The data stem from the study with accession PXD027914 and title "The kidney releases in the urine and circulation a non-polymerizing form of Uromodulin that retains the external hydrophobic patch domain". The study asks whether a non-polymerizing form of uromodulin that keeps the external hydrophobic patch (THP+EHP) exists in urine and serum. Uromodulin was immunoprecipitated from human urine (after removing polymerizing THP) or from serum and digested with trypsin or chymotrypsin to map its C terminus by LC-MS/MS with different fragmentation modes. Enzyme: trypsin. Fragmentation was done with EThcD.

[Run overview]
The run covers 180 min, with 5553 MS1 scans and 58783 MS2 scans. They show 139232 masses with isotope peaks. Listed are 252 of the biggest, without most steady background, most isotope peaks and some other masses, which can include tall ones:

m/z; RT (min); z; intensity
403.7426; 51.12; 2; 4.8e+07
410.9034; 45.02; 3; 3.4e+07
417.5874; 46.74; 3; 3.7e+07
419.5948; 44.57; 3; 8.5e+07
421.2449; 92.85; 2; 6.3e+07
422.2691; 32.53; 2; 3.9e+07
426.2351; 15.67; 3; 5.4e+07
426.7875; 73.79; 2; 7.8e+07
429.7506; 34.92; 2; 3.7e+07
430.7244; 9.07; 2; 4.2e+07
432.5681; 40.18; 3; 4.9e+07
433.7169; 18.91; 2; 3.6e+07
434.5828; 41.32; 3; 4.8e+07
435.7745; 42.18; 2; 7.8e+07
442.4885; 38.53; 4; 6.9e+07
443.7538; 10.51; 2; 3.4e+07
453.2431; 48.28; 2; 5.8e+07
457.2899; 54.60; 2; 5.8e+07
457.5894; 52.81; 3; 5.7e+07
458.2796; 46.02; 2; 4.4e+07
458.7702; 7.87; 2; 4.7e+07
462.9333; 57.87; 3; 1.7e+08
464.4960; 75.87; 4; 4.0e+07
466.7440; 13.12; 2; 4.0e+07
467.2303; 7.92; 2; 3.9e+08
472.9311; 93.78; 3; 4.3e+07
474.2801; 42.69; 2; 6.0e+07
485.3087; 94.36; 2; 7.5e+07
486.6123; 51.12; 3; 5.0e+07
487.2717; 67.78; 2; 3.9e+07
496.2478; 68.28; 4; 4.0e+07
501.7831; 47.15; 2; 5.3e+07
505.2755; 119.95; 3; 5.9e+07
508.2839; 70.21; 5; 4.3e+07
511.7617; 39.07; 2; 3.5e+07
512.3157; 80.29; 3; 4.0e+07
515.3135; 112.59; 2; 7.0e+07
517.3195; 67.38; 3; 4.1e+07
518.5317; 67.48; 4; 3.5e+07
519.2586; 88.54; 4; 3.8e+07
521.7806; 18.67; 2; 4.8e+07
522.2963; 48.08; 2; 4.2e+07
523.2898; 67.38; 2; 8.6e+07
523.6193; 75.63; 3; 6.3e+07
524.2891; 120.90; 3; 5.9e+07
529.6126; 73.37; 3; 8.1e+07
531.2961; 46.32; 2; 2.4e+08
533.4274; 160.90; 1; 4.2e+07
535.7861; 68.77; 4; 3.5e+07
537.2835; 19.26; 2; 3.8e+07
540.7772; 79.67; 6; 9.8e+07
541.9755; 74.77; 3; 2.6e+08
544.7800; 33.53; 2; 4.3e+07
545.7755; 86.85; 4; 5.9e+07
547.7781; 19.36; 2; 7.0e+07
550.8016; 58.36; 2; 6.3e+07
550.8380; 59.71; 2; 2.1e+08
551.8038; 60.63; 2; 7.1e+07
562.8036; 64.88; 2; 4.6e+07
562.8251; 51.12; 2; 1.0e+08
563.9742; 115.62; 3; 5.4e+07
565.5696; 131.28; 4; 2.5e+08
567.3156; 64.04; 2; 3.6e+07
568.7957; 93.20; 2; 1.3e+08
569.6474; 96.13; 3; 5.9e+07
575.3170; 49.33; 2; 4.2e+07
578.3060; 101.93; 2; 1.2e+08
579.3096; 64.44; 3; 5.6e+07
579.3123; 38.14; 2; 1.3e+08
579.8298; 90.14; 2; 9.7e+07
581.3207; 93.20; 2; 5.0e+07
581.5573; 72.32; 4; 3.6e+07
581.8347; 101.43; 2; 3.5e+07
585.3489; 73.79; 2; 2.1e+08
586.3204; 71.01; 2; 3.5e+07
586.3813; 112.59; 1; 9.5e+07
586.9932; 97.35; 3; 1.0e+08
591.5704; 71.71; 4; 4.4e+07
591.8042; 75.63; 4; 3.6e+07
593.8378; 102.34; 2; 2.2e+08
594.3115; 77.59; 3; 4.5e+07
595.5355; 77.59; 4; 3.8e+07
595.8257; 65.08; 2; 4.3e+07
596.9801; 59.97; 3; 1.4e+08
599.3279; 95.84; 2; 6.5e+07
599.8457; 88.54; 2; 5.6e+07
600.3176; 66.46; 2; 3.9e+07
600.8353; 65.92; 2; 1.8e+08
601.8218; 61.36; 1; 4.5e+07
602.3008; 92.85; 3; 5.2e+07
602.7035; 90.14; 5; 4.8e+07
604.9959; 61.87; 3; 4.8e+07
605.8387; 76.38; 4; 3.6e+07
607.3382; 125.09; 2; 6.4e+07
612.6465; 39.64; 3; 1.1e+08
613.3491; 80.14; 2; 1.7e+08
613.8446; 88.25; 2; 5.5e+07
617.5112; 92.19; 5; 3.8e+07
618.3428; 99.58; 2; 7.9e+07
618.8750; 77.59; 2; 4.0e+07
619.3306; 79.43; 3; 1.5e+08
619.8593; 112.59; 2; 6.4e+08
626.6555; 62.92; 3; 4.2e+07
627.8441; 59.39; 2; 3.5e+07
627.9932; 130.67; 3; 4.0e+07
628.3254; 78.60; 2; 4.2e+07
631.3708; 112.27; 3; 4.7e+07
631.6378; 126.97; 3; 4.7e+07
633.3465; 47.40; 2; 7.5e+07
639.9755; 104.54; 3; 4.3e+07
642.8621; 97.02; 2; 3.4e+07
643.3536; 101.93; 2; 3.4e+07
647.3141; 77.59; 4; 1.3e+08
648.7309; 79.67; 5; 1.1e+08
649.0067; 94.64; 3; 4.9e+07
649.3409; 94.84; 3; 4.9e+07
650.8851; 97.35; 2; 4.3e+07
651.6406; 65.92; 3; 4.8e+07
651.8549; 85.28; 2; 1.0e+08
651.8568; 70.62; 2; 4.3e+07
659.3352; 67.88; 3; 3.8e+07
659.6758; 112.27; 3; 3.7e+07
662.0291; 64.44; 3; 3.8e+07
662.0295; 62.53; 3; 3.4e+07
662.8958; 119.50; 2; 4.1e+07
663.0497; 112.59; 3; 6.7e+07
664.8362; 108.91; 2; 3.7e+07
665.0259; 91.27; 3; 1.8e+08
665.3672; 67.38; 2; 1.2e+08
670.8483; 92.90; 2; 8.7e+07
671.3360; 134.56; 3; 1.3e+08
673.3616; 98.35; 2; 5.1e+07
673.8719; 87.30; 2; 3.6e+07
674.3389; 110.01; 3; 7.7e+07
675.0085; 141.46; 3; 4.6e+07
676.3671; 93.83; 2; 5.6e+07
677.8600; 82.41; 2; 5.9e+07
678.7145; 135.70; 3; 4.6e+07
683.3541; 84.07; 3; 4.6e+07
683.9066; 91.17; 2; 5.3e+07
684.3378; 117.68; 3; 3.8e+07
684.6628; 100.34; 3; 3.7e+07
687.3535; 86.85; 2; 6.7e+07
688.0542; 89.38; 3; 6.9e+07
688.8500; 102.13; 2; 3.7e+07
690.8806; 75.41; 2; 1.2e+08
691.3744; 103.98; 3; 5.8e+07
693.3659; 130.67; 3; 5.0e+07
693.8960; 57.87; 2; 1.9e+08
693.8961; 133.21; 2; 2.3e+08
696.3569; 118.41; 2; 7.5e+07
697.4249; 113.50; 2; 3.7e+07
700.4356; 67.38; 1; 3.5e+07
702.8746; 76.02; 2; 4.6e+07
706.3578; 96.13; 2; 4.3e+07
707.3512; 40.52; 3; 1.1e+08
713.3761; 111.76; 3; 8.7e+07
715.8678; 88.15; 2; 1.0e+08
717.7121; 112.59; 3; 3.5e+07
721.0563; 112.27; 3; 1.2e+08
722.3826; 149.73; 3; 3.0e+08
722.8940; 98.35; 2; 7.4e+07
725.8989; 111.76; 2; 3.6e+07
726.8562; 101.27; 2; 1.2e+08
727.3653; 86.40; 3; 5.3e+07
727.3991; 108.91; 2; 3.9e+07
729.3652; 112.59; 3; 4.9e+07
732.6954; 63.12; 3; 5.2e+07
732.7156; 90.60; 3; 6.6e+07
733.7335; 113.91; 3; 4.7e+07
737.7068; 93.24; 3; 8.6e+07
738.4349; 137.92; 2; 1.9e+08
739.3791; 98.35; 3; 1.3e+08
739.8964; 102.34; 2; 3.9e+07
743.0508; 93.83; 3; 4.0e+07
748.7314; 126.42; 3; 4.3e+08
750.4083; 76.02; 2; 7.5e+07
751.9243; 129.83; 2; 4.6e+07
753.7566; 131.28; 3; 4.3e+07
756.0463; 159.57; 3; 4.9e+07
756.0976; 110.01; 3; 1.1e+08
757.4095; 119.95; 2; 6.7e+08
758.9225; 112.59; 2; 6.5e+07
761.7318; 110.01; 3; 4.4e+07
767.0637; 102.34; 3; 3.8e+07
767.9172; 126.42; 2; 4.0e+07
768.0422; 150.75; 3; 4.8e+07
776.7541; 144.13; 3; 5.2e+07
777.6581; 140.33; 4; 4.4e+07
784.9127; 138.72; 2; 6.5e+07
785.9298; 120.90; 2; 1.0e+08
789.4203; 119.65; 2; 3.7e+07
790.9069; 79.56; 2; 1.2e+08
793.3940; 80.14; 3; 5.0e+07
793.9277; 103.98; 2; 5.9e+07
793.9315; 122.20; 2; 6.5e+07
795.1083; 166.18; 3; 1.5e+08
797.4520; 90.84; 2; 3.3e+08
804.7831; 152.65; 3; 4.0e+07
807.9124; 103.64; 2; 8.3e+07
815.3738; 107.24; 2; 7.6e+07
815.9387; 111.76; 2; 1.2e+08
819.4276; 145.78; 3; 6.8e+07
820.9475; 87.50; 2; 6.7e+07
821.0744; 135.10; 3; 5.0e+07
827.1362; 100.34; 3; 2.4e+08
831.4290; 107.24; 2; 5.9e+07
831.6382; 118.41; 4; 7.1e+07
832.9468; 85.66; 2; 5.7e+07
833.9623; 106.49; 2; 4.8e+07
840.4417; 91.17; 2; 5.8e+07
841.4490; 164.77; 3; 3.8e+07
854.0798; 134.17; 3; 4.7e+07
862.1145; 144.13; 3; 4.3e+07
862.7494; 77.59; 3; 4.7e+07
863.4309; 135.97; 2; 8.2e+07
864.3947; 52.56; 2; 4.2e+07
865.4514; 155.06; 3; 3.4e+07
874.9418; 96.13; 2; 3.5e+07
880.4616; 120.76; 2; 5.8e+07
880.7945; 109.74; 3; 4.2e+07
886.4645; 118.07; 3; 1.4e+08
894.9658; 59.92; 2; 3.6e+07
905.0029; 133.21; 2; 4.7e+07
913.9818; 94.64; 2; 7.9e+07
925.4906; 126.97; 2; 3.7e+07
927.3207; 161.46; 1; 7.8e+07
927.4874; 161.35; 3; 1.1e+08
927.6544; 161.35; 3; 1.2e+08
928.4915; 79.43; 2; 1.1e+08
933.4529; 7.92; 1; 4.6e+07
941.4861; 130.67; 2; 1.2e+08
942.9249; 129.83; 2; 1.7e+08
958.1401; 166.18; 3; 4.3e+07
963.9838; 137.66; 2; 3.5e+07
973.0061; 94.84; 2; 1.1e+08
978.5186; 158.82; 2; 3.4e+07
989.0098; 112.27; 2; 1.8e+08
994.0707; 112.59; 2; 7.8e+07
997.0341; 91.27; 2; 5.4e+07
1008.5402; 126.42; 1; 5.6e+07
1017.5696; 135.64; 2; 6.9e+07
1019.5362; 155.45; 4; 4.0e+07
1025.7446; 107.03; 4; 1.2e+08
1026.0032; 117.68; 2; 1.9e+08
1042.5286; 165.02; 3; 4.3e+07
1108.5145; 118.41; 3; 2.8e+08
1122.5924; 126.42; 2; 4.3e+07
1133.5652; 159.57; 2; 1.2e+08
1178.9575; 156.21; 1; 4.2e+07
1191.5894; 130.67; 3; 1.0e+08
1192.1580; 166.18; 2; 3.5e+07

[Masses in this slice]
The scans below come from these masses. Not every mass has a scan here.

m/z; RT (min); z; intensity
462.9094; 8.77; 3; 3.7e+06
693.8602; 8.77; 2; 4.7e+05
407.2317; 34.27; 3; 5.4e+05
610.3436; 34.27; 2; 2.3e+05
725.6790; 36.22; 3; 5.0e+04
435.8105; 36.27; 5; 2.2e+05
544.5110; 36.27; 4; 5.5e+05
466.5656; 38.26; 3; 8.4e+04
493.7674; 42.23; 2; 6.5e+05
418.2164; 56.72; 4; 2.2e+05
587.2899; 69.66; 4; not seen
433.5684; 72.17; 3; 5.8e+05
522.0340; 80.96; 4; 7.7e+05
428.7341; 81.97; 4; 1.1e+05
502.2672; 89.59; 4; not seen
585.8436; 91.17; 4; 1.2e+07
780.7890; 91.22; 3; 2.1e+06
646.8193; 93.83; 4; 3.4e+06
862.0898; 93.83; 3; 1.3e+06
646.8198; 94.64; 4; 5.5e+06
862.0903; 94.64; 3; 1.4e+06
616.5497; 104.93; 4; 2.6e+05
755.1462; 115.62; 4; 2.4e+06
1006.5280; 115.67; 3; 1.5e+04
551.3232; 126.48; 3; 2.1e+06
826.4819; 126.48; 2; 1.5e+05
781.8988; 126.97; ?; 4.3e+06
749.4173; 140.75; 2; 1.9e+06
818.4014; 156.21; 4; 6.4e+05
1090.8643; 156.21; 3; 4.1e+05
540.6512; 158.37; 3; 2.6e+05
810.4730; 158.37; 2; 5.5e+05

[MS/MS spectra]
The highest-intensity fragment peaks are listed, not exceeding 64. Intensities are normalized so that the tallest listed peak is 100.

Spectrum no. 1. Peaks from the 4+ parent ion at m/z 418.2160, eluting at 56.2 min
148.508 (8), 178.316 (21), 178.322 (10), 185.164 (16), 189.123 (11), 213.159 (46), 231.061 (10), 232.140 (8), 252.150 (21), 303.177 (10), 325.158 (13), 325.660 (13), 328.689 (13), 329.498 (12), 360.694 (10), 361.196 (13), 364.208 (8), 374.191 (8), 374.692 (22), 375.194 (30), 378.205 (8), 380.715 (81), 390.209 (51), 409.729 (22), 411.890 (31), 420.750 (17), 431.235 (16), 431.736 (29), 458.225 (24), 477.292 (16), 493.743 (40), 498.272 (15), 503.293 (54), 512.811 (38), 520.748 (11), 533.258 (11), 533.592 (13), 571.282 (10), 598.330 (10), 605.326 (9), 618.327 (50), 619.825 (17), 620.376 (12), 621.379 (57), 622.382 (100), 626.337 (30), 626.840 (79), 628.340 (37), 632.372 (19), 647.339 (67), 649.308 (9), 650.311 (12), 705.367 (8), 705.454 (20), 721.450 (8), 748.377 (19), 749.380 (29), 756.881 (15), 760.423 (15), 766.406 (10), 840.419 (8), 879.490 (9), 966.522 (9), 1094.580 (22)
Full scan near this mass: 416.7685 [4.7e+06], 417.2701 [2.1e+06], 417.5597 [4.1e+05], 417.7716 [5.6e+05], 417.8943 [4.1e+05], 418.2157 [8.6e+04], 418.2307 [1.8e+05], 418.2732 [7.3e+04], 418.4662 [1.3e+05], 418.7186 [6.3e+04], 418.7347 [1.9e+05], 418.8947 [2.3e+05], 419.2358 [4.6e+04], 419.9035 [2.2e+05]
Fragment matches:
- 329.498: y9+++
- 378.205: b7++
- 458.225: y8++
- 493.743: y9++
- 571.282: b5+
- 756.881: c14++
Best candidate: GDRELLAAAQDAHFR [90%]
Probable second peptide in the scan: EHVWPVLSAGR/3 at m/z 417.56, with y2+ 232.140, y3+ 303.177, y4+ 390.209, y5+ 503.293, b5+ 649.308, b6+ 748.377

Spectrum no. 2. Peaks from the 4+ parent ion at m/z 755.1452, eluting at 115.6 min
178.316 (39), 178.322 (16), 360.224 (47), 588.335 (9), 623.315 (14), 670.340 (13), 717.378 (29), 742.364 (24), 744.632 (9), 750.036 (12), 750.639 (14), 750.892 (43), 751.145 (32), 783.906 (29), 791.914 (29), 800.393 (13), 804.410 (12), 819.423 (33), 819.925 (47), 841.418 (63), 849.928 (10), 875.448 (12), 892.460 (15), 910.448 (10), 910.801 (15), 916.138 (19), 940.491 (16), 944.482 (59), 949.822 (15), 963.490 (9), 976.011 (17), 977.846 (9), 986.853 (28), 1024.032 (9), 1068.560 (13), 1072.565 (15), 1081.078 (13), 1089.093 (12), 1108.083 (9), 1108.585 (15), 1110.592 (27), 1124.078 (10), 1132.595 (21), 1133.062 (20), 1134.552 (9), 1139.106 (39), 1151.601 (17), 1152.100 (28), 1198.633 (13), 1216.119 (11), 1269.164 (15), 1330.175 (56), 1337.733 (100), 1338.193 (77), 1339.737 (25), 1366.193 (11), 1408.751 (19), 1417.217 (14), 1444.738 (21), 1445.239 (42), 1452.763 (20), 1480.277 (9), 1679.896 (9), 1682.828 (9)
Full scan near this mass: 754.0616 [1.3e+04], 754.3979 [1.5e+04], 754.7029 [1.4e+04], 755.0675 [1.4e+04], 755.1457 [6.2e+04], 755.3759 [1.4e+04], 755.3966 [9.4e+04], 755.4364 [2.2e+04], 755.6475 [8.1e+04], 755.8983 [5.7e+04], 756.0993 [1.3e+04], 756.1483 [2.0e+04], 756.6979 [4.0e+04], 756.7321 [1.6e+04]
Fragment matches:
- 360.224: c4+
- 588.335: c6+
- 670.340: z13++
- 717.378: c7+
- 742.364: z6+
- 750.639: parent-H2O++++
- 750.892: parent-NH3++++
- 751.145: parent-NH3++++ isotope
- 783.906: z15++
- 791.914: y15++
- 800.393: z7+H+
- 804.410: c8+
- 841.418: z16++
- 875.448: c9+
- 892.460: y25+++
- 910.801: z26+++
- 916.138: y26+++
- 940.491: c18++
- 944.482: z27+++
- 949.822: y27+++
- 963.490: c28+++
- 976.011: c19++
- 1024.032: y19++
- 1068.560: z10+
- 1072.565: z20++
- 1108.083: z21++
- 1108.585: z21++ isotope
- 1110.592: c22++
- 1139.106: c23++
- 1151.601: z22++
- 1152.100: z22++ isotope
- 1216.119: z23++
- 1269.164: c25++
- 1330.175: z25++
- 1337.733: c13+
- 1338.193: y25++
- 1444.738: c28++
- 1445.239: c28++ isotope
- 1452.763: c14+
- 1679.896: c16+
- 1682.828: z16+H+
Best candidate: IGTAEVESALVLHDQVAEAAVVGYPHDVK [99%]

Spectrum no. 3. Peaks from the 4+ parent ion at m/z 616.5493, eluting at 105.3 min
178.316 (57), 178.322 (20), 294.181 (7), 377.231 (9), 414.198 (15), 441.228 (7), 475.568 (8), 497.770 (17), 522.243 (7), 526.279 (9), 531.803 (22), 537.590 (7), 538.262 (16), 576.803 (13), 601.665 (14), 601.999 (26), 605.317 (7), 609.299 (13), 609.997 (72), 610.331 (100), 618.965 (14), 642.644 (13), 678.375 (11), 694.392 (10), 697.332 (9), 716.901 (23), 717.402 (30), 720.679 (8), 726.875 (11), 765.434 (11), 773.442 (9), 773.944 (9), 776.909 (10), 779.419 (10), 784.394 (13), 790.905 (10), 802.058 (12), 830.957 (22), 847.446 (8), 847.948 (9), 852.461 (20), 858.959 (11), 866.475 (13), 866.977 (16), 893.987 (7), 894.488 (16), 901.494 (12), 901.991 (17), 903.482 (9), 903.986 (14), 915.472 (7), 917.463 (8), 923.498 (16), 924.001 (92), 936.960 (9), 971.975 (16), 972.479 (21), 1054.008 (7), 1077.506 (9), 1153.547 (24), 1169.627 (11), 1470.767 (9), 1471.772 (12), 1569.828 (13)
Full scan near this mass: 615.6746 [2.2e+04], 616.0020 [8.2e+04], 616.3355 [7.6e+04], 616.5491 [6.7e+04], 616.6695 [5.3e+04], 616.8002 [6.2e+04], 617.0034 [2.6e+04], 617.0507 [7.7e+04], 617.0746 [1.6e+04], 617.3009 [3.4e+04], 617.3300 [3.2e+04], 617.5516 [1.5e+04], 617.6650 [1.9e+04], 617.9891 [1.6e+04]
Fragment matches:
- 475.568: b14+++
- 522.243: z4+
- 537.590: b16+++
- 538.262: y4+
- 609.299: y5+
- 618.965: b18+++
- 642.644: b19+++
- 720.679: b21+++
- 917.463: c9+
- 971.975: c19++
- 972.479: c19++ isotope
- 1077.506: z20++
- 1153.547: c22++
Best candidate: VGHHPADVSDPAQIADMLAYAER [45%] / VGHHPADVSDPAQIADMIAYAER [45%]
I/L variants: identical fragment masses.

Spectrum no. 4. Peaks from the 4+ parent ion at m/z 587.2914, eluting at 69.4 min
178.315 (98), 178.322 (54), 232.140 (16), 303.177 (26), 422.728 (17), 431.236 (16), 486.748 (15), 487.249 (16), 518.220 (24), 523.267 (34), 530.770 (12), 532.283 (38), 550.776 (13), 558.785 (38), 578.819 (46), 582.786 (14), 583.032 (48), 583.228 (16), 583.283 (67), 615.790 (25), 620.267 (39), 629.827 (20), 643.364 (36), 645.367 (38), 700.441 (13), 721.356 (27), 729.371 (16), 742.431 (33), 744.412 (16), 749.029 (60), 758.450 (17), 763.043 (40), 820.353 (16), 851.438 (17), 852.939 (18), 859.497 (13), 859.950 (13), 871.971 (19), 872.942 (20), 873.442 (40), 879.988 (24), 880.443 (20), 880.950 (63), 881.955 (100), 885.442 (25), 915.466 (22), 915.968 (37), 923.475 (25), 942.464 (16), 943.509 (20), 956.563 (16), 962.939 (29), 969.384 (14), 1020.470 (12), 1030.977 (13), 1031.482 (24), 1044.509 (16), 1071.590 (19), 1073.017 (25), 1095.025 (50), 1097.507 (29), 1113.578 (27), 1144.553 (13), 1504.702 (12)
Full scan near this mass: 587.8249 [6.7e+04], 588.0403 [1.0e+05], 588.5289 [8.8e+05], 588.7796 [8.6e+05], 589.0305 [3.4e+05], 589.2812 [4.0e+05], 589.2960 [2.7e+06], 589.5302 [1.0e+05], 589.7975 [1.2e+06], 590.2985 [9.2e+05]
Fragment matches:
- 486.748: z8++
- 487.249: z8++ isotope
- 518.220: c5+
- 523.267: y9++
- 550.776: z10++
- 558.785: y10++
- 582.786: parent-H2O++++
- 583.032: parent-NH3++++
- 583.283: parent-NH3++++ isotope
- 721.356: z13++
- 729.371: y13++
- 851.438: z15++
- 915.466: z16++
- 915.968: z16++ isotope
- 923.475: y16++
- 1020.470: c9+
- 1030.977: c19++
- 1031.482: c19++ isotope
- 1073.017: z19++
- 1095.025: c20++
- 1504.702: c14+
Best candidate: ANAEDQFLNNLAGESDPEKKR [99%]

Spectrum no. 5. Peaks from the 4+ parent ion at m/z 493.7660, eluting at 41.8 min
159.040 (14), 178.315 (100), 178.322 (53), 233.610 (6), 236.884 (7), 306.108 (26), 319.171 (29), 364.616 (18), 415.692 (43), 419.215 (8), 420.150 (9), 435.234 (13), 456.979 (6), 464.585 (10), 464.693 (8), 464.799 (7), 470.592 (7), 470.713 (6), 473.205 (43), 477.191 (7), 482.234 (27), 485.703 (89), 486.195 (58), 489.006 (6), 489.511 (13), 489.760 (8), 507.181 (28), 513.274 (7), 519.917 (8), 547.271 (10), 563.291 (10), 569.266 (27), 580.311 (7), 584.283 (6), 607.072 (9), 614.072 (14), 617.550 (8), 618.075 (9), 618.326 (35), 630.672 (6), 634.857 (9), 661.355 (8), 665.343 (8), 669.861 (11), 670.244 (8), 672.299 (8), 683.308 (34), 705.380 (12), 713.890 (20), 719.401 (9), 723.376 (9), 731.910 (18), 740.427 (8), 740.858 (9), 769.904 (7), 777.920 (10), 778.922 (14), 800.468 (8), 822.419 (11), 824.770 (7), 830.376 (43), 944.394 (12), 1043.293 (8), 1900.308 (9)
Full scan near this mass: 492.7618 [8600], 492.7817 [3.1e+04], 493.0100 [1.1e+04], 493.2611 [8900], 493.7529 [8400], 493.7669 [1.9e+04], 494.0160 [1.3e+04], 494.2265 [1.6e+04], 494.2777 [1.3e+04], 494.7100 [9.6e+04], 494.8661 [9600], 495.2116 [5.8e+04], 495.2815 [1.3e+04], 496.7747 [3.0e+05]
Fragment matches: no ion series assigned
Best candidate: none found

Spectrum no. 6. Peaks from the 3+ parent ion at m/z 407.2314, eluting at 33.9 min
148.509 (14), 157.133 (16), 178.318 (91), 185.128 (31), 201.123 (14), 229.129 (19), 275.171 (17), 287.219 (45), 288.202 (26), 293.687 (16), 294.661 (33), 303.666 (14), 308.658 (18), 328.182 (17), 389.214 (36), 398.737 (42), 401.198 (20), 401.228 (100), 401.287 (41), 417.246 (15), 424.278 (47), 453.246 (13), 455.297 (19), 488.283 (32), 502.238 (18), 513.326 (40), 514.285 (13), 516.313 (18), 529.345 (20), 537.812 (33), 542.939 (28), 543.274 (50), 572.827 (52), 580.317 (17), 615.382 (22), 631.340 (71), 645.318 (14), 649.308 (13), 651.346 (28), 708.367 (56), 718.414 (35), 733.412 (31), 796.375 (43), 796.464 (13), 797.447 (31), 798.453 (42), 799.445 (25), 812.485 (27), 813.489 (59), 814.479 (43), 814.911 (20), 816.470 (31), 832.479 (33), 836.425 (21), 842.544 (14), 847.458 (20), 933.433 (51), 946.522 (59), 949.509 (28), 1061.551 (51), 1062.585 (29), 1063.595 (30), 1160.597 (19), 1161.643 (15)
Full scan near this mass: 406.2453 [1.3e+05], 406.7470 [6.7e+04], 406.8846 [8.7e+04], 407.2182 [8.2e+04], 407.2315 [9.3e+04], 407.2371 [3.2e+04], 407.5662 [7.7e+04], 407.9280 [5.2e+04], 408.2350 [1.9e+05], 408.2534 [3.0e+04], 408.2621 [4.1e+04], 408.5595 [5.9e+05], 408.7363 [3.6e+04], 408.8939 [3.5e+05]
Fragment matches:
- 275.171: c2+
- 288.202: y2+
- 293.687: y5++
- 308.658: b5-H2O++
- 389.214: c3+
- 401.198: b7-H2O++
- 401.228: parent-H2O+++
- 401.287: y3+
- 453.246: b4-H2O+
- 488.283: c4+
- 513.326: z4+
- 514.285: b9-H2O++
- 529.345: y4+
- 537.812: z9++
- 651.346: c5+
- 708.367: c6+
- 733.412: z6+
- 832.479: z7+
- 836.425: c7+
- 946.522: z8+
- 949.509: c8+
- 1062.585: c9+
- 1063.595: c9+ isotope
Best candidate: EKNVYGQILR [99%]

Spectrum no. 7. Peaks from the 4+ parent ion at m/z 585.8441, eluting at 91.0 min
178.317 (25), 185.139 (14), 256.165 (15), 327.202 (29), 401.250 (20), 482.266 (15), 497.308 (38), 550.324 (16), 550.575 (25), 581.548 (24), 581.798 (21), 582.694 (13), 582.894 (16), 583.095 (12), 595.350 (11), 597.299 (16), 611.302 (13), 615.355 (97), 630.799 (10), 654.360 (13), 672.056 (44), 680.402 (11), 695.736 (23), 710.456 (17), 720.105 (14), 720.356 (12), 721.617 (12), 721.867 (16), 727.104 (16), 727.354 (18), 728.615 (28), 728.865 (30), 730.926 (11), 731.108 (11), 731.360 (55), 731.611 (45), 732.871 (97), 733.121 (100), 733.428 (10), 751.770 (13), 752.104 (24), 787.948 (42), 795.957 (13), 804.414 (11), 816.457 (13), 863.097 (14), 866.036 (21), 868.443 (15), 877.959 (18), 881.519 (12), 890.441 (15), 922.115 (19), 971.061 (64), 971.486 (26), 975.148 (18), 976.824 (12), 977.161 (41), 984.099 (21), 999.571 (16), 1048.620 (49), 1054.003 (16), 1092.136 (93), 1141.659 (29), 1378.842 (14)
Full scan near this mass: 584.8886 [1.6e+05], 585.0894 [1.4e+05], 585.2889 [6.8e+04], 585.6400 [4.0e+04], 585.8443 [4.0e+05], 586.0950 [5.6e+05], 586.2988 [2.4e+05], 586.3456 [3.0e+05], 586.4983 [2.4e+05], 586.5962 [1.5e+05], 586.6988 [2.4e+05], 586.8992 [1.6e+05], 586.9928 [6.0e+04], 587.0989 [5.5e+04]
Fragment matches:
- 256.165: b3+
- 327.202: b4+
- 401.250: c5+
- 482.266: z8++
- 497.308: b6+
- 550.324: y22++++
- 550.575: y22++++ isotope
- 595.350: z10++
- 611.302: z5+
- 615.355: y18+++
- 672.056: y20+++
- 680.402: z12++
- 695.736: y21+++
- 710.456: c8+
- 730.926: z13++
- 733.428: y22+++
- 751.770: z23+++
- 752.104: z23+++ isotope
- 787.948: z15++
- 795.957: y15++
- 816.457: z16++
- 866.036: c19++
- 881.519: c11+
- 971.061: z19++
- 984.099: c21++
- 999.571: z20++
- 1048.620: c22++
- 1092.136: c23++
- 1378.842: c16+
Best candidate: AALAGLPVGGGTAVIIRPVHVESR [99%]

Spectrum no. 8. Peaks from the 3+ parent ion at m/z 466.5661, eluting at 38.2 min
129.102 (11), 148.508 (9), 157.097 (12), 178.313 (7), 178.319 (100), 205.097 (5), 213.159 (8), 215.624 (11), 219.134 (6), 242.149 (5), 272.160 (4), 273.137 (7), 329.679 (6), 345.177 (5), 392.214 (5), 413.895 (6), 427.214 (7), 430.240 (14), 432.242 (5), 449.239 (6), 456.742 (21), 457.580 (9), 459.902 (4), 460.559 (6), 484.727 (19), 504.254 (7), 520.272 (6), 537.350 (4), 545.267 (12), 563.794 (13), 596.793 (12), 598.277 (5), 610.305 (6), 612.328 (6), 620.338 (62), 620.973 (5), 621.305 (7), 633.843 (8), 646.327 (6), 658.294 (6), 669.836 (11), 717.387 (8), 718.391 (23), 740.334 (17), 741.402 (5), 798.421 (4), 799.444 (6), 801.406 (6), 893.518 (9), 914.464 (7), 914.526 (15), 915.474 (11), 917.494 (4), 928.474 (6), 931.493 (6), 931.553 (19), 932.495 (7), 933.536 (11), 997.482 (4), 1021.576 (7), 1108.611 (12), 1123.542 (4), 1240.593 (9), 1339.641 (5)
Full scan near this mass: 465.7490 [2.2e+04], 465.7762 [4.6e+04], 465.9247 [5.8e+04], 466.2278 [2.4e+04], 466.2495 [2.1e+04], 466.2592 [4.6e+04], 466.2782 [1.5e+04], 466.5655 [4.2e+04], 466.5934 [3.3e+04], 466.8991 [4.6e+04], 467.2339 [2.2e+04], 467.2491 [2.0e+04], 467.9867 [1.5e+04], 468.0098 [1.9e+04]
Fragment matches:
- 215.624: y4++
- 273.137: y5++
- 329.679: y6++
- 427.214: b8++
- 430.240: y4+
- 460.559: parent-H2O+++
- 484.727: b9++
- 545.267: y5+
- 658.294: c6+
- 740.334: b7+
- 741.402: z7+
- 798.421: z8+
- 1240.593: c12+
Best candidate: YAHPDGVIDPTGR [99%]

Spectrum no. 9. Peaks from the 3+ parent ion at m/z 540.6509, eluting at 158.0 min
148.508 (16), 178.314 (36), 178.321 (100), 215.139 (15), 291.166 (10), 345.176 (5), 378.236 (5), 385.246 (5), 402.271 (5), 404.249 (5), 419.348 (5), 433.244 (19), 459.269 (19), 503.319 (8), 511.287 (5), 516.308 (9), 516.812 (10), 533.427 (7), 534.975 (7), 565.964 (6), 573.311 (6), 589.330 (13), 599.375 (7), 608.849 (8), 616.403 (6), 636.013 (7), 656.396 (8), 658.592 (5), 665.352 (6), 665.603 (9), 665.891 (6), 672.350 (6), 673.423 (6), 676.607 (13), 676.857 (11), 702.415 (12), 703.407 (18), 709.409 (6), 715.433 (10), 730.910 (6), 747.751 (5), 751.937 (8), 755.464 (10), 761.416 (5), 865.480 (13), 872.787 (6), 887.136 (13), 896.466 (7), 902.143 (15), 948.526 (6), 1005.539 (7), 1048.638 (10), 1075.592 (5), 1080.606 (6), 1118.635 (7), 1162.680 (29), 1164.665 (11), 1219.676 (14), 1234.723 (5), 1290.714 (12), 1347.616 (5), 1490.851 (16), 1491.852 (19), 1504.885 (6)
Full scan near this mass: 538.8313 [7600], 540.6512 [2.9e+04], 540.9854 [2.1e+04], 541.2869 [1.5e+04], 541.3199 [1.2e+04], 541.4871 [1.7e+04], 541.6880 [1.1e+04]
Fragment matches:
- 215.139: b2+
- 291.166: y3+
- 385.246: b4+
- 402.271: c4+
- 404.249: y4+
- 433.244: y8++
- 459.269: z5+
- 503.319: c5+
- 511.287: y10++
- 534.975: parent-NH3+++
- 573.311: z6+
- 589.330: y6+
- 599.375: b6+
- 616.403: c6+
- 656.396: b7+
- 673.423: c7+
- 702.415: y7+
- 703.407: y14++
- 751.937: z15++
- 755.464: b8+
- 865.480: y8+
- 948.526: z9+
- 1005.539: z10+
- 1048.638: c10+
- 1118.635: z11+
- 1162.680: c11+
- 1219.676: z12+
- 1290.714: z13+
- 1490.851: c15+
- 1491.852: c15+ isotope
Best candidate: TLVATLGVYLNALSGK [99%]

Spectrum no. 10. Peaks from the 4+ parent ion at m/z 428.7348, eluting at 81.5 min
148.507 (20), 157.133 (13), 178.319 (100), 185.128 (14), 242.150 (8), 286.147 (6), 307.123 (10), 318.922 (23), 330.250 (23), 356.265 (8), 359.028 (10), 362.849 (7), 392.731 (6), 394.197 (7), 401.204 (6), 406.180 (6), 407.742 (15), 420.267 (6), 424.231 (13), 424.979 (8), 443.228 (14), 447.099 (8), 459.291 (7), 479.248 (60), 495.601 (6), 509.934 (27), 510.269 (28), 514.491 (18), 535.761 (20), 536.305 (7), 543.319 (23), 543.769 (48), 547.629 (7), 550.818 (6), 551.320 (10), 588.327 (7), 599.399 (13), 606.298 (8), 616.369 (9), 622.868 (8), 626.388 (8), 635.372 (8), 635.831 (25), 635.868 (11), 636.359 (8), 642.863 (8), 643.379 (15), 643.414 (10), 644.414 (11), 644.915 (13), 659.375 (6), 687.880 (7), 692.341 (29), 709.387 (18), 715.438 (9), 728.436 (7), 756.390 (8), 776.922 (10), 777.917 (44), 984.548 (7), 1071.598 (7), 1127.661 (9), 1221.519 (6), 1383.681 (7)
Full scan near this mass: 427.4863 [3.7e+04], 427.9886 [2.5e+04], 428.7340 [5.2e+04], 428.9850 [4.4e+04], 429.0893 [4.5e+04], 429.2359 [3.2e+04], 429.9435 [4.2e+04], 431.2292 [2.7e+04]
Fragment matches:
- 157.133: a2+
- 185.128: b2+
- 286.147: z4++
- 330.250: c3+
- 362.849: y9+++
- 394.197: y6++
- 443.228: z3+
- 459.291: c4+
- 479.248: y8++
- 509.934: y13+++
- 510.269: y13+++ isotope
- 535.761: z9++
- 536.305: c10++
- 543.769: y9++
- 547.629: y14+++
- 626.388: b6+
- 635.831: y11++
- 643.414: c6+
- 692.341: z12++
- 709.387: c13++
- 756.390: z13++
- 777.917: c14++
- 1071.598: c10+
- 1383.681: z12+
Best candidate: AIKELAEGIEAQFHR [99%]

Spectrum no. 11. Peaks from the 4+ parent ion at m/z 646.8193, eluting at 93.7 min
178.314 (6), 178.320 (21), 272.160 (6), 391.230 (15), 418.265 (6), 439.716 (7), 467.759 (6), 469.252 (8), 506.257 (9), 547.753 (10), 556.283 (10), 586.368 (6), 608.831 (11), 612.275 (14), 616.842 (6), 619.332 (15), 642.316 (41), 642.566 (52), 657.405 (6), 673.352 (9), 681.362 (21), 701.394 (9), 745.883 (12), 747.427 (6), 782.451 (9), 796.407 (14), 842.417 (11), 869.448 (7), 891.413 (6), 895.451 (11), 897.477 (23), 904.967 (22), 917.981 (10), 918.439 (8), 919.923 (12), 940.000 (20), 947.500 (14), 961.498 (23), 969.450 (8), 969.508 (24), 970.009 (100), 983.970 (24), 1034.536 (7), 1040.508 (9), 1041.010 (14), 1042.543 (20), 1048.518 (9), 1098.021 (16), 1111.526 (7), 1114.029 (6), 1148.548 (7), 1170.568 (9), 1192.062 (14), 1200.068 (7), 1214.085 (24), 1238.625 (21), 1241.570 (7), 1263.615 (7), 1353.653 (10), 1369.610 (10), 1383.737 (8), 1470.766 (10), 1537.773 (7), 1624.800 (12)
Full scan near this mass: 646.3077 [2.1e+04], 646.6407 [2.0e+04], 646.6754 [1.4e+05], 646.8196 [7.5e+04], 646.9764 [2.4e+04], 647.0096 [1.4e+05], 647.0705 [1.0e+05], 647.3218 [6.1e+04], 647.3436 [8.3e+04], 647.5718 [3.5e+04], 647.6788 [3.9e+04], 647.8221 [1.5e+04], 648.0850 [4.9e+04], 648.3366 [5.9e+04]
Fragment matches:
- 391.230: c4+
- 439.716: b8++
- 467.759: y8++
- 506.257: c5+
- 547.753: b10++
- 608.831: z11++
- 612.275: b11++
- 616.842: y11++
- 619.332: z5+
- 642.316: parent-H2O++++
- 642.566: parent-NH3++++
- 673.352: z12++
- 681.362: y12++
- 745.883: y13++
- 747.427: z6+
- 796.407: y14++
- 891.413: c16++
- 895.451: c8+
- 918.439: y16++
- 919.923: c17++
- 983.970: c18++
- 1040.508: z18++
- 1041.010: z18++ isotope
- 1048.518: y18++
- 1098.021: z19++
- 1111.526: c10+
- 1114.029: c20++
- 1148.548: z20++
- 1170.568: c21++
- 1192.062: z21++
- 1200.068: y21++
- 1214.085: c22++
- 1369.610: c12+
Best candidate: KGSTDFIEDTEENALNGKYPLSR [99%]

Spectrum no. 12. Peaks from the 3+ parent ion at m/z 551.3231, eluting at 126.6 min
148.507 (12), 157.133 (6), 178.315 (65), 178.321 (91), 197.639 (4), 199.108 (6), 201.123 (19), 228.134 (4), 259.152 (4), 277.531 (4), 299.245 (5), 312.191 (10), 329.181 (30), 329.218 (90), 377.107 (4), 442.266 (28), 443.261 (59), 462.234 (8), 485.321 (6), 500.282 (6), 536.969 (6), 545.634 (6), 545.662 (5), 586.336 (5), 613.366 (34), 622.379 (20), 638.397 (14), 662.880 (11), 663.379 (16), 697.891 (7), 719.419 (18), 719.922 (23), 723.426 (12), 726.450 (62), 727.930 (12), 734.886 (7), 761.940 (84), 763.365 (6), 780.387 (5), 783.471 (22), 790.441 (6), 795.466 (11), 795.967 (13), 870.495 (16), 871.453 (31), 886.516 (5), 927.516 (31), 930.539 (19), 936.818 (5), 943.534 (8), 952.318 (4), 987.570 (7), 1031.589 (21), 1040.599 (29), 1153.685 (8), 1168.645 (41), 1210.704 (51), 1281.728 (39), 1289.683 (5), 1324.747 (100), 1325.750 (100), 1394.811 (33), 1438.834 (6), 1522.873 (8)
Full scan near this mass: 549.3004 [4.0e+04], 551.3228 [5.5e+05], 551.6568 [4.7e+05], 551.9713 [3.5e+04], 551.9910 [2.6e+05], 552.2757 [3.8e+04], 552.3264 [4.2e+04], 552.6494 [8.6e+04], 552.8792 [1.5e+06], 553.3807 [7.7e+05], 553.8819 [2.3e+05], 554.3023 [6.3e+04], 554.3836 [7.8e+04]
Fragment matches:
- 199.108: b2+
- 228.134: internal-LN
- 259.152: z2+
- 312.191: b3+
- 329.218: c3+
- 443.261: c4+
- 485.321: z4+
- 500.282: c5+
- 613.366: c6+
- 622.379: z5+
- 638.397: y5+
- 662.880: z12++
- 663.379: z12++ isotope
- 719.419: z13++
- 719.922: z13++ isotope
- 723.426: z6+
- 726.450: c7+
- 761.940: c14++
- 783.471: c8+
- 870.495: z7+
- 886.516: y7+
- 927.516: z8+
- 930.539: c9+
- 943.534: y8+
- 1031.589: c10+
- 1040.599: z9+
- 1153.685: z10+
- 1168.645: c11+
- 1210.704: z11+
- 1281.728: c12+
- 1324.747: z12+
- 1325.750: z12+H+
- 1394.811: c13+
- 1438.834: z13+H+
- 1522.873: c14+
Best candidate: TPLNGILGFTHLLQK [99%]

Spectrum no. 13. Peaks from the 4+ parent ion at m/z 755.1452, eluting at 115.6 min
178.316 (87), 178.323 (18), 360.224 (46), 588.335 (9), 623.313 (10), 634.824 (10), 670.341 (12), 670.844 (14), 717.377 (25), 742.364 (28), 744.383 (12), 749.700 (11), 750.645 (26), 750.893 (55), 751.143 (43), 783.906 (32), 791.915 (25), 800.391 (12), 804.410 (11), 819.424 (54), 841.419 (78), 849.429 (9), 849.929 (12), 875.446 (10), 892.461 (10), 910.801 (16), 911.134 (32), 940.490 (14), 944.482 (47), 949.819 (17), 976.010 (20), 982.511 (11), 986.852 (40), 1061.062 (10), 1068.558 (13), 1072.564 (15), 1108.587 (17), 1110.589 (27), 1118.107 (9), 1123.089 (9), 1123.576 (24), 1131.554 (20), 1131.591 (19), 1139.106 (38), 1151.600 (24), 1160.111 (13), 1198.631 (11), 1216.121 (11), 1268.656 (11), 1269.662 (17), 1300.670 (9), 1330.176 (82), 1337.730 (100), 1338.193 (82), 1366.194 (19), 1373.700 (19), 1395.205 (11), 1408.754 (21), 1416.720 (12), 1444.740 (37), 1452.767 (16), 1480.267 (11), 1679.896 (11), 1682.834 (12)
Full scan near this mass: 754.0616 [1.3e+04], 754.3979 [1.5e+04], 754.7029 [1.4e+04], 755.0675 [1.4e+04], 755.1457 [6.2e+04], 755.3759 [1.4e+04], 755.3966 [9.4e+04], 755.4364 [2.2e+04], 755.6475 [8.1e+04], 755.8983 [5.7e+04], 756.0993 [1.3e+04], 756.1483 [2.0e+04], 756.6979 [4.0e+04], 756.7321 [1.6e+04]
Same precursor as scan 2 and at about the same time. Recurring here: scan 2's z15++, z16++, z20++, z22++, z23++, z25++, z26+++ and z27+++.
Fragment matches:
- 360.224: c4+
- 588.335: c6+
- 634.824: z12++
- 670.341: z13++
- 670.844: z13++ isotope
- 717.377: c7+
- 742.364: z6+
- 750.645: parent-H2O++++
- 750.893: parent-NH3++++
- 751.143: parent-NH3++++ isotope
- 783.906: z15++
- 791.915: y15++
- 800.391: z7+H+
- 804.410: c8+
- 841.419: z16++
- 849.429: y16++
- 849.929: y16++ isotope
- 875.446: c9+
- 892.461: y25+++
- 910.801: z26+++
- 911.134: z26+++ isotope
- 940.490: c18++
- 944.482: z27+++
- 949.819: y27+++
- 976.010: c19++
- 1061.062: c21++
- 1068.558: z10+
- 1072.564: z20++
- 1110.589: c22++
- 1139.106: c23++
- 1151.600: z22++
- 1216.121: z23++
- 1330.176: z25++
- 1337.730: c13+
- 1338.193: y25++
- 1373.700: y26++
- 1395.205: c27++
- 1444.740: c28++
- 1452.767: c14+
- 1679.896: c16+
- 1682.834: z16+H+
Best candidate: IGTAEVESALVLHDQVAEAAVVGYPHDVK [99%]

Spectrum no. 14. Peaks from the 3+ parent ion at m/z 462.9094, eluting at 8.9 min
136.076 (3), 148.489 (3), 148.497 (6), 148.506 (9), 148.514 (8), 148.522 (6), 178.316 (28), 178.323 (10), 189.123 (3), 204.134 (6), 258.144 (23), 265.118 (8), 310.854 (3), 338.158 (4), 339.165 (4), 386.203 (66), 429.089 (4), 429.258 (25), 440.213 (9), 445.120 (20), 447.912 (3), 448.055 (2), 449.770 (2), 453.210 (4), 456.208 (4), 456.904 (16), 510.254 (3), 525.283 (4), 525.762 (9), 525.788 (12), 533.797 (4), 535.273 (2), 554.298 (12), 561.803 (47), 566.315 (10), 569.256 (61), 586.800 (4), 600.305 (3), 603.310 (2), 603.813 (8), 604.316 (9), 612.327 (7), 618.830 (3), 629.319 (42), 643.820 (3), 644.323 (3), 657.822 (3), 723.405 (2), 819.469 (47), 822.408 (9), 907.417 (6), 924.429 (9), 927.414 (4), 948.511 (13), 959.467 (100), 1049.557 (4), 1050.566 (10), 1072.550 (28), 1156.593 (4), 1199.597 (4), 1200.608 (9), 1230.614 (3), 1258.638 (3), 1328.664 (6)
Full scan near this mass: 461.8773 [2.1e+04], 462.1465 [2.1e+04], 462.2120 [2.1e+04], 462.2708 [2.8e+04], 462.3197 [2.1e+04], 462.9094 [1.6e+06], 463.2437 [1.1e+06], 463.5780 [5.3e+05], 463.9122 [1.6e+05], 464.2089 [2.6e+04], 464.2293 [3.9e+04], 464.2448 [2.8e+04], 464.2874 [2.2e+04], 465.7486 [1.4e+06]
Fragment matches:
- 136.076: imm Y
- 189.123: z2+H+
- 204.134: y2+
- 265.118: b2+
- 338.158: c3-H+
- 339.165: c3+
- 429.258: z4+
- 440.213: c4+
- 456.904: parent-H2O+++
- 525.283: z9++
- 561.803: y10++
- 566.315: z5+
- 569.256: c5+
- 603.813: y11-NH3++
- 604.316: z11++
- 612.327: y11++
- 629.319: c11++
- 819.469: z7+
- 822.408: c7+
- 924.429: b8-H2O+
- 948.511: z8+
- 959.467: c8+
- 1049.557: z9+
- 1050.566: z9+H+
- 1072.550: c9+
- 1199.597: c10-H+
- 1200.608: c10+
Best candidate: YTGTERPHLQGK [99%]

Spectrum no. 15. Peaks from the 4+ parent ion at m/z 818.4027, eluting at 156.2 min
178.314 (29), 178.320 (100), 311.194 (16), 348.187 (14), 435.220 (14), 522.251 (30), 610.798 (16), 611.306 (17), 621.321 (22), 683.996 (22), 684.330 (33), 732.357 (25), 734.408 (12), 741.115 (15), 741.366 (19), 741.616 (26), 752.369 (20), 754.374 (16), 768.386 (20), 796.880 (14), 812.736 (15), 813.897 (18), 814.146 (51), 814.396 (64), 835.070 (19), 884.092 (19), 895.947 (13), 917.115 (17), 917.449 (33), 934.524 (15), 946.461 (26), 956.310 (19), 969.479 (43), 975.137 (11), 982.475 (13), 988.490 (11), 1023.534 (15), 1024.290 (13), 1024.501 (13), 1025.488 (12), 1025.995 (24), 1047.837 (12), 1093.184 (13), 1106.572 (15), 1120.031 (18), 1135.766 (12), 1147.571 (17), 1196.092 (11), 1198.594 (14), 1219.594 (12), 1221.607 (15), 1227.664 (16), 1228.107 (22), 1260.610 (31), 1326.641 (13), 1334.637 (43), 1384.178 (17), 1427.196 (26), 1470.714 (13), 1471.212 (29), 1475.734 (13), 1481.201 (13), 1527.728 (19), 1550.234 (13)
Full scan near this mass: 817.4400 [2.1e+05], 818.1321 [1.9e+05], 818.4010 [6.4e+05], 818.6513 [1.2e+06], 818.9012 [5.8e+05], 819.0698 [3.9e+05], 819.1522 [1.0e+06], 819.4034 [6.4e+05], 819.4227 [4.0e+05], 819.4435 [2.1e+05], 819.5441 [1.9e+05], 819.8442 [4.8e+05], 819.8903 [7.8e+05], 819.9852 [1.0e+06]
Fragment matches:
- 311.194: c2+
- 348.187: y4+
- 435.220: y5+
- 522.251: y6+
- 610.798: b10++
- 611.306: y12++
- 621.321: y7+
- 683.996: b17+++
- 684.330: b17+++ isotope
- 732.357: c12++
- 734.408: c5+
- 752.369: z8+
- 768.386: y8+
- 796.880: c13++
- 813.897: parent-H2O++++
- 814.146: parent-NH3++++
- 814.396: parent-NH3++++ isotope
- 835.070: b21+++
- 884.092: b22+++
- 895.947: c15++
- 917.115: b23+++
- 917.449: b23+++ isotope
- 934.524: c7+
- 969.479: c16++
- 975.137: b25+++
- 1025.488: b17++
- 1025.995: y19++
- 1047.837: c28+++
- 1106.572: c9+
- 1120.031: y21++
- 1196.092: c20++
- 1221.607: y12+
- 1260.610: c21++
- 1334.637: z13+
- 1427.196: c24++
- 1470.714: c25++
- 1471.212: c25++ isotope
- 1481.201: z27++
- 1527.728: c27++
Best candidate: RHFYLSIDGMPEEVVFEPLNEFVSSGGSK [95%]

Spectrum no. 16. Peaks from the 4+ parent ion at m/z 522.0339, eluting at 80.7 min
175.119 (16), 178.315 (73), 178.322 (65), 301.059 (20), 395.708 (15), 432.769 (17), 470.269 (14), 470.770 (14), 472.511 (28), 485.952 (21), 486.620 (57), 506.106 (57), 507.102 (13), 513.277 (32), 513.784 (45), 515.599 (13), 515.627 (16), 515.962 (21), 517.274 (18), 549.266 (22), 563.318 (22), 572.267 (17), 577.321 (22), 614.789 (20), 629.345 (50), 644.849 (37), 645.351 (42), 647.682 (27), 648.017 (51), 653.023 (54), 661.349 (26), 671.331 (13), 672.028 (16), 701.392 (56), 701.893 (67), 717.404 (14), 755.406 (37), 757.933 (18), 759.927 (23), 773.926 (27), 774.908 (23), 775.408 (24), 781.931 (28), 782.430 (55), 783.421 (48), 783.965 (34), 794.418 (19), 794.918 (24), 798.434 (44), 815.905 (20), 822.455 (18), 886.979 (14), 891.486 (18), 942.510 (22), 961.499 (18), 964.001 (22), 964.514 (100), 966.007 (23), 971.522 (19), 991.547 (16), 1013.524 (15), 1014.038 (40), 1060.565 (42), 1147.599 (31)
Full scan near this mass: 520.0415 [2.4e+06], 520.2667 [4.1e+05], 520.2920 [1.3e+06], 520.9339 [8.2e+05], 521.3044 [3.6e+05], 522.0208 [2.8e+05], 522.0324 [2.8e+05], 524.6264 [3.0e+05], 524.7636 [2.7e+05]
Fragment matches:
- 175.119: y1+
- 470.269: z8++
- 470.770: z8++ isotope
- 513.277: y9-NH3++
- 513.784: z9++
- 563.318: z10++
- 572.267: c6+
- 577.321: z5+
- 629.345: y16+++
- 644.849: z11++
- 645.351: z11++ isotope
- 647.682: z17+++
- 648.017: z17+++ isotope
- 653.023: y17+++
- 672.028: y18+++
- 701.392: z12++
- 701.893: z12++ isotope
- 755.406: c14++
- 757.933: z13++
- 794.918: b15-NH3++
- 798.434: c8+
- 822.455: z14++
- 886.979: z15++
- 961.499: c9+
- 964.514: c18++
- 1060.565: c10+
- 1147.599: c11+
Best candidate: AGAPEEILYVSKPHIGTFR [99%]

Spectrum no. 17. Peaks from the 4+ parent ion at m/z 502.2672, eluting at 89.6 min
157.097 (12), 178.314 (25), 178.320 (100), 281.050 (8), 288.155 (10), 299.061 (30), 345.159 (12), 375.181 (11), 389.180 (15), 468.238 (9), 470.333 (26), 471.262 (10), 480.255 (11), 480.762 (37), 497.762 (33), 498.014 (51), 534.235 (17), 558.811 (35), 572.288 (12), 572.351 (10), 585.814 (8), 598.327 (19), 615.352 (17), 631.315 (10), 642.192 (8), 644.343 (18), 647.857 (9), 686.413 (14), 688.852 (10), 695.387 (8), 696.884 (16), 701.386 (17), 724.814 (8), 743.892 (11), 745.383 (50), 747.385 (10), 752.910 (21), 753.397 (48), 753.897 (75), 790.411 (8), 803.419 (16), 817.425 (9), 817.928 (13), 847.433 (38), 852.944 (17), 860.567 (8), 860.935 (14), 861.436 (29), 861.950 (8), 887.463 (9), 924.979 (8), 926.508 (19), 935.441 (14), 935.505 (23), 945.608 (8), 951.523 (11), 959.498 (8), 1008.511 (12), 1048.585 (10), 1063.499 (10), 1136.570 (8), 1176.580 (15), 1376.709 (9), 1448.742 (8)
Fragment matches:
- 389.180: b6++
- 497.762: parent-H2O++++
- 498.014: parent-NH3++++
- 558.811: y9++
- 615.352: y10++
- 631.315: c5+
- 696.884: y11++
- 701.386: z5+
- 752.910: z12++
- 803.419: c13++
- 817.425: z13++
- 817.928: z13++ isotope
- 852.944: z14++
- 860.935: c14++
- 861.436: c14++ isotope
- 924.979: c15++
- 1008.511: c8+
- 1136.570: c9+
Best candidate: ERAEQYLTQLGLWDKR [99%]

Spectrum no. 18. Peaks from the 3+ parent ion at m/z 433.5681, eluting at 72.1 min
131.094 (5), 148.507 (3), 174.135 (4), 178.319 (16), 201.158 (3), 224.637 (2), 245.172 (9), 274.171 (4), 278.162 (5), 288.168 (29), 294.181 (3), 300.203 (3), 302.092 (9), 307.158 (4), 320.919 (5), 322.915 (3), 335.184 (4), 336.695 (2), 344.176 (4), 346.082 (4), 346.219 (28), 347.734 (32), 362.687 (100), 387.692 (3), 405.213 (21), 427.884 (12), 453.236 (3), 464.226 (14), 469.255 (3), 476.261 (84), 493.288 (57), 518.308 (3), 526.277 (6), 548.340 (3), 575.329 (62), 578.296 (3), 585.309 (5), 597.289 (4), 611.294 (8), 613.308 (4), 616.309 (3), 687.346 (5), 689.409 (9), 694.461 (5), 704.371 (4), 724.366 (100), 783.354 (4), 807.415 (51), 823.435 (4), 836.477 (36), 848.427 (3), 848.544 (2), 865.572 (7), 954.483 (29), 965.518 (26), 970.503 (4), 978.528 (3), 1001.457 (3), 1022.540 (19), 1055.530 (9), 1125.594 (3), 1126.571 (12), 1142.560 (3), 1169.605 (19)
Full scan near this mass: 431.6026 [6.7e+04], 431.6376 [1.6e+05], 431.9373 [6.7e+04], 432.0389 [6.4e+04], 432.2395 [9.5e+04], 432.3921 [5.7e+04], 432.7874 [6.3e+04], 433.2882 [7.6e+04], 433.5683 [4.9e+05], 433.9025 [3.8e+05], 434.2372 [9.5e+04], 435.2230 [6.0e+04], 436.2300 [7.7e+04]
Fragment matches:
- 131.094: z1+
- 174.135: c1+
- 245.172: c2+
- 278.162: z2+
- 288.168: b5++
- 294.181: y2+
- 335.184: z3+
- 336.695: b6++
- 346.219: c3+
- 362.687: y6++
- 464.226: z4+
- 476.261: b4+
- 493.288: c4+
- 575.329: b5+
- 585.309: c10++
- 611.294: z5+
- 689.409: c6+
- 724.366: y6+
- 807.415: z7+
- 823.435: y7+
- 836.477: c7+
- 954.483: z8+
- 965.518: c8+
- 970.503: y8+
- 1022.540: c9+
- 1055.530: z9+
- 1126.571: z10+
- 1169.605: c10+
Best candidate: RATFVPFEGFK [99%]

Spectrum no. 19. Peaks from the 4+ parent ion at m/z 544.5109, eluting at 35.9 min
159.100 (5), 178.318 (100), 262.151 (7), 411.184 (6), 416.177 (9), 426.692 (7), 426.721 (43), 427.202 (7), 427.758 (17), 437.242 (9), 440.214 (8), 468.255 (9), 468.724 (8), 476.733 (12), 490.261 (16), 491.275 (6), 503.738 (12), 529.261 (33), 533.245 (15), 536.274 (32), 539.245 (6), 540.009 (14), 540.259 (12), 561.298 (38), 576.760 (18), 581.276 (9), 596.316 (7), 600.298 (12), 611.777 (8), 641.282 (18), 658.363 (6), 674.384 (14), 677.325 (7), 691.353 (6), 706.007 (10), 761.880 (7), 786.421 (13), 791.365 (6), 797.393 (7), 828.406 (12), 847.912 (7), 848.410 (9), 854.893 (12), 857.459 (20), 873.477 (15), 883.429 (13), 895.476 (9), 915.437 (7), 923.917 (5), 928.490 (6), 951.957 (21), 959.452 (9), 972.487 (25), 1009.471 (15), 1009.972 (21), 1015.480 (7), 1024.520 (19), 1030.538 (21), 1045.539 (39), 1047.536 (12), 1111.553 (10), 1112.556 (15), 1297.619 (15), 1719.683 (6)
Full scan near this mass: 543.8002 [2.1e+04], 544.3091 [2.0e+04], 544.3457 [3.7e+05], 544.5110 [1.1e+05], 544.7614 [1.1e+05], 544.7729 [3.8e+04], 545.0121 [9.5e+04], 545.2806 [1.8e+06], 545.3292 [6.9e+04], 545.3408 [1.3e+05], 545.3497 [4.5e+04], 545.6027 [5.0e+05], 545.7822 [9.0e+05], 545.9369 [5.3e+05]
Fragment matches:
- 159.100: z1+
- 411.184: z3+
- 427.202: y3+
- 440.214: z8++
- 468.255: c4+
- 468.724: z9++
- 476.733: y9++
- 533.245: z10++
- 539.245: z5+
- 540.009: parent-H2O++++
- 540.259: parent-NH3++++
- 576.760: z11++
- 596.316: c5+
- 641.282: z12++
- 677.325: z18+++
- 761.880: c13++
- 847.912: c15++
- 848.410: c15++ isotope
- 854.893: z15++
- 883.429: c16++
- 895.476: c7+
- 951.957: c17++
- 1009.471: c18++
- 1009.972: c18++ isotope
- 1015.480: z18++
- 1024.520: c8+
- 1111.553: c9+
- 1297.619: c11+
Best candidate: ELAHQIWESEGKPDGAHDR [99%]
Probable second peptide in the scan: TDAQIADISR/2 at m/z 545.28, with y2+ 262.151, b4+ 416.177, y4+ 490.261, b5+ 529.261, y5+ 561.298, b6+ 600.298, y6+ 674.384, b8+ 828.406, y8+ 873.477, b9+ 915.437

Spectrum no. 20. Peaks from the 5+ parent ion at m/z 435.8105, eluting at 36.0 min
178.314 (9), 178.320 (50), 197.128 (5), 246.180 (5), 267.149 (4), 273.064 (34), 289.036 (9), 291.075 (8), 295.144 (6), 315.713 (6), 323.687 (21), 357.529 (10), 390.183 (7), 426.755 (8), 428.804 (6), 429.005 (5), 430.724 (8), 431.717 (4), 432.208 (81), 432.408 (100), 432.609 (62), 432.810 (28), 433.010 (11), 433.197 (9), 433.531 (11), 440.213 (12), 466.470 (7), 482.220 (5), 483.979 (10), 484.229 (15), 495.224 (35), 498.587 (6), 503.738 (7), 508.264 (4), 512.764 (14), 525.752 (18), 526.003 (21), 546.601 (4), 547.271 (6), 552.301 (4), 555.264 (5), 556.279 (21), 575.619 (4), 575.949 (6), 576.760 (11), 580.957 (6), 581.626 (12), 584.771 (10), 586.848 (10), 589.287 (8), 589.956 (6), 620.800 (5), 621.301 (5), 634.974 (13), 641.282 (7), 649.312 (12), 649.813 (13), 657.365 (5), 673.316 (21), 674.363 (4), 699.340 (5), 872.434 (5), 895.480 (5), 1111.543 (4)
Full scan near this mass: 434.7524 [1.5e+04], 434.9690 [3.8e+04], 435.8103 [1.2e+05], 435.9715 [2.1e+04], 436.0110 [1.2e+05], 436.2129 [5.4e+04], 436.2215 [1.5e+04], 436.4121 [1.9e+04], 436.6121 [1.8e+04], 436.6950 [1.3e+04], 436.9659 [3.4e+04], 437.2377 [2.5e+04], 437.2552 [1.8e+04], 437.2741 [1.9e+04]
The same neutral mass as scan 19, at another charge and at about the same time. Shared peaks include that scan's c7+, c9+, z8++, z11++ and z12++.
Fragment matches:
- 390.183: y11+++
- 430.724: b7-H2O++
- 432.208: parent-H2O^5
- 432.408: parent-NH3^5
- 432.609: parent-NH3^5 isotope
- 432.810: parent-NH3^5 2nd isotope
- 433.010: parent-NH3^5 3rd isotope
- 433.197: y12+++
- 433.531: y12+++ isotope
- 440.213: z8++
- 482.220: z4+
- 495.224: y13+++
- 508.264: c13+++
- 512.764: c8++
- 546.601: c14+++
- 555.264: y5+
- 556.279: c9++
- 576.760: z11++
- 584.771: y11++
- 589.287: c16+++
- 620.800: c10++
- 621.301: c10++ isotope
- 634.974: c17+++
- 641.282: z12++
- 649.312: c11++
- 649.813: c11++ isotope
- 673.316: c18+++
- 674.363: b6-H2O+
- 895.480: c7+
- 1111.543: c9+
Best candidate: ELAHQIWESEGKPDGAHDR [99%]

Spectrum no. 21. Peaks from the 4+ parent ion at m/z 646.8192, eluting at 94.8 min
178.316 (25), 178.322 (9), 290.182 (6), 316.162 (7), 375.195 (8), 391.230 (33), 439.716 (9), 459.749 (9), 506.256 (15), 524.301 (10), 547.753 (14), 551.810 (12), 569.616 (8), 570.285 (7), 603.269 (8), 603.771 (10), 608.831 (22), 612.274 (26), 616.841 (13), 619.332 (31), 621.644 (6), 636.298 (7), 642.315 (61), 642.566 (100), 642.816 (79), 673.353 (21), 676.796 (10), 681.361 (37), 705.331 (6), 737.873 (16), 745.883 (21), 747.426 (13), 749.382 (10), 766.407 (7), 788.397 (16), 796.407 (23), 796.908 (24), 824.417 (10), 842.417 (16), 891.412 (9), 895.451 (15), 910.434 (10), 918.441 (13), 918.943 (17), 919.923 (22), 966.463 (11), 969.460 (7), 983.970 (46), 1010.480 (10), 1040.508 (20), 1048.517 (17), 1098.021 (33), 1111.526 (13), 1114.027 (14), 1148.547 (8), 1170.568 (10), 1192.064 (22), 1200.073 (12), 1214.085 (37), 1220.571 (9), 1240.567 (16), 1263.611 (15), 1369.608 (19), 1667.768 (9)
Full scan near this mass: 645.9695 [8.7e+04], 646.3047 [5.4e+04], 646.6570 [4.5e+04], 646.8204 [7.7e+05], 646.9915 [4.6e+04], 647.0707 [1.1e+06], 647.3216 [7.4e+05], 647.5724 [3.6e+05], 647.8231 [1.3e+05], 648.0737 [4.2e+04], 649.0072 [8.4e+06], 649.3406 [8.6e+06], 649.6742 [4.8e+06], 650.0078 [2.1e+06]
The same precursor as scan 11. Recurring here: scan 11's z5+, z6+, z11++, z12++, z18++, z19++, z20++ and z21++.
Fragment matches:
- 290.182: c3+
- 375.195: b7++
- 391.230: c4+
- 439.716: b8++
- 459.749: z8++
- 506.256: c5+
- 524.301: y9++
- 547.753: b10++
- 551.810: z10++
- 569.616: y15+++
- 603.269: b11-H2O++
- 603.771: b11-H2O++ isotope
- 608.831: z11++
- 612.274: b11++
- 616.841: y11++
- 619.332: z5+
- 636.298: b6+
- 642.315: parent-H2O++++
- 642.566: parent-NH3++++
- 642.816: parent-NH3++++ isotope
- 673.353: z12++
- 676.796: b12++
- 681.361: y12++
- 737.873: z13++
- 745.883: y13++
- 747.426: z6+
- 749.382: b7+
- 766.407: c7+
- 788.397: z14++
- 796.407: y14++
- 796.908: y14++ isotope
- 891.412: c16++
- 895.451: c8+
- 910.434: z16++
- 918.441: y16++
- 918.943: y16++ isotope
- 919.923: c17++
- 983.970: c18++
- 1010.480: c9+
- 1040.508: z18++
- 1048.517: y18++
- 1098.021: z19++
- 1111.526: c10+
- 1114.027: c20++
- 1148.547: z20++
- 1170.568: c21++
- 1192.064: z21++
- 1200.073: y21++
- 1214.085: c22++
- 1220.571: z22++
- 1240.567: c11+
- 1369.608: c12+
- 1667.768: c15+
Best candidate: KGSTDFIEDTEENALNGKYPLSR [99%]

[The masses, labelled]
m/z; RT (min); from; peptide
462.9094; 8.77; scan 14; YTGTERPHLQGK
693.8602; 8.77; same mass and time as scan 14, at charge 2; YTGTERPHLQGK
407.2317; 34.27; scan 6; EKNVYGQILR
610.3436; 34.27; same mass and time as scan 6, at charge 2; EKNVYGQILR
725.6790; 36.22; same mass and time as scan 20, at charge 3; ELAHQIWESEGKPDGAHDR
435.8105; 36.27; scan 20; ELAHQIWESEGKPDGAHDR
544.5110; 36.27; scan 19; ELAHQIWESEGKPDGAHDR
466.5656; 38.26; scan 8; YAHPDGVIDPTGR
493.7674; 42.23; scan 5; unknown
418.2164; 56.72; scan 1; GDRELLAAAQDAHFR
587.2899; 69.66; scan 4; ANAEDQFLNNLAGESDPEKKR
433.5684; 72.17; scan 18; RATFVPFEGFK
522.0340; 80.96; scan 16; AGAPEEILYVSKPHIGTFR
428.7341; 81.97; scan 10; AIKELAEGIEAQFHR
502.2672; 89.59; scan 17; ERAEQYLTQLGLWDKR
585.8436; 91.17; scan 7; AALAGLPVGGGTAVIIRPVHVESR
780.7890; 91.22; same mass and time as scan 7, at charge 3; AALAGLPVGGGTAVIIRPVHVESR
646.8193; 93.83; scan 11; KGSTDFIEDTEENALNGKYPLSR
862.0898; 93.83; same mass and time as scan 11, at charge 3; KGSTDFIEDTEENALNGKYPLSR
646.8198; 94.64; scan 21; KGSTDFIEDTEENALNGKYPLSR
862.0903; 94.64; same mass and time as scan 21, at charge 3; KGSTDFIEDTEENALNGKYPLSR
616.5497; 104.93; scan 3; VGHHPADVSDPAQIADMLAYAER (I or L uncertain)
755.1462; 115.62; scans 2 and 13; IGTAEVESALVLHDQVAEAAVVGYPHDVK
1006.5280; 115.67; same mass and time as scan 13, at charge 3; IGTAEVESALVLHDQVAEAAVVGYPHDVK
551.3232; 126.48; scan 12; TPLNGILGFTHLLQK
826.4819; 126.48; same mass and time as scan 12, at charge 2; TPLNGILGFTHLLQK
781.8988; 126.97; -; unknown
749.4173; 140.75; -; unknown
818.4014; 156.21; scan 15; RHFYLSIDGMPEEVVFEPLNEFVSSGGSK
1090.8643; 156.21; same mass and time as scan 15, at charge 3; RHFYLSIDGMPEEVVFEPLNEFVSSGGSK
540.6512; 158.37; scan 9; TLVATLGVYLNALSGK
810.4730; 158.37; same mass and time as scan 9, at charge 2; TLVATLGVYLNALSGK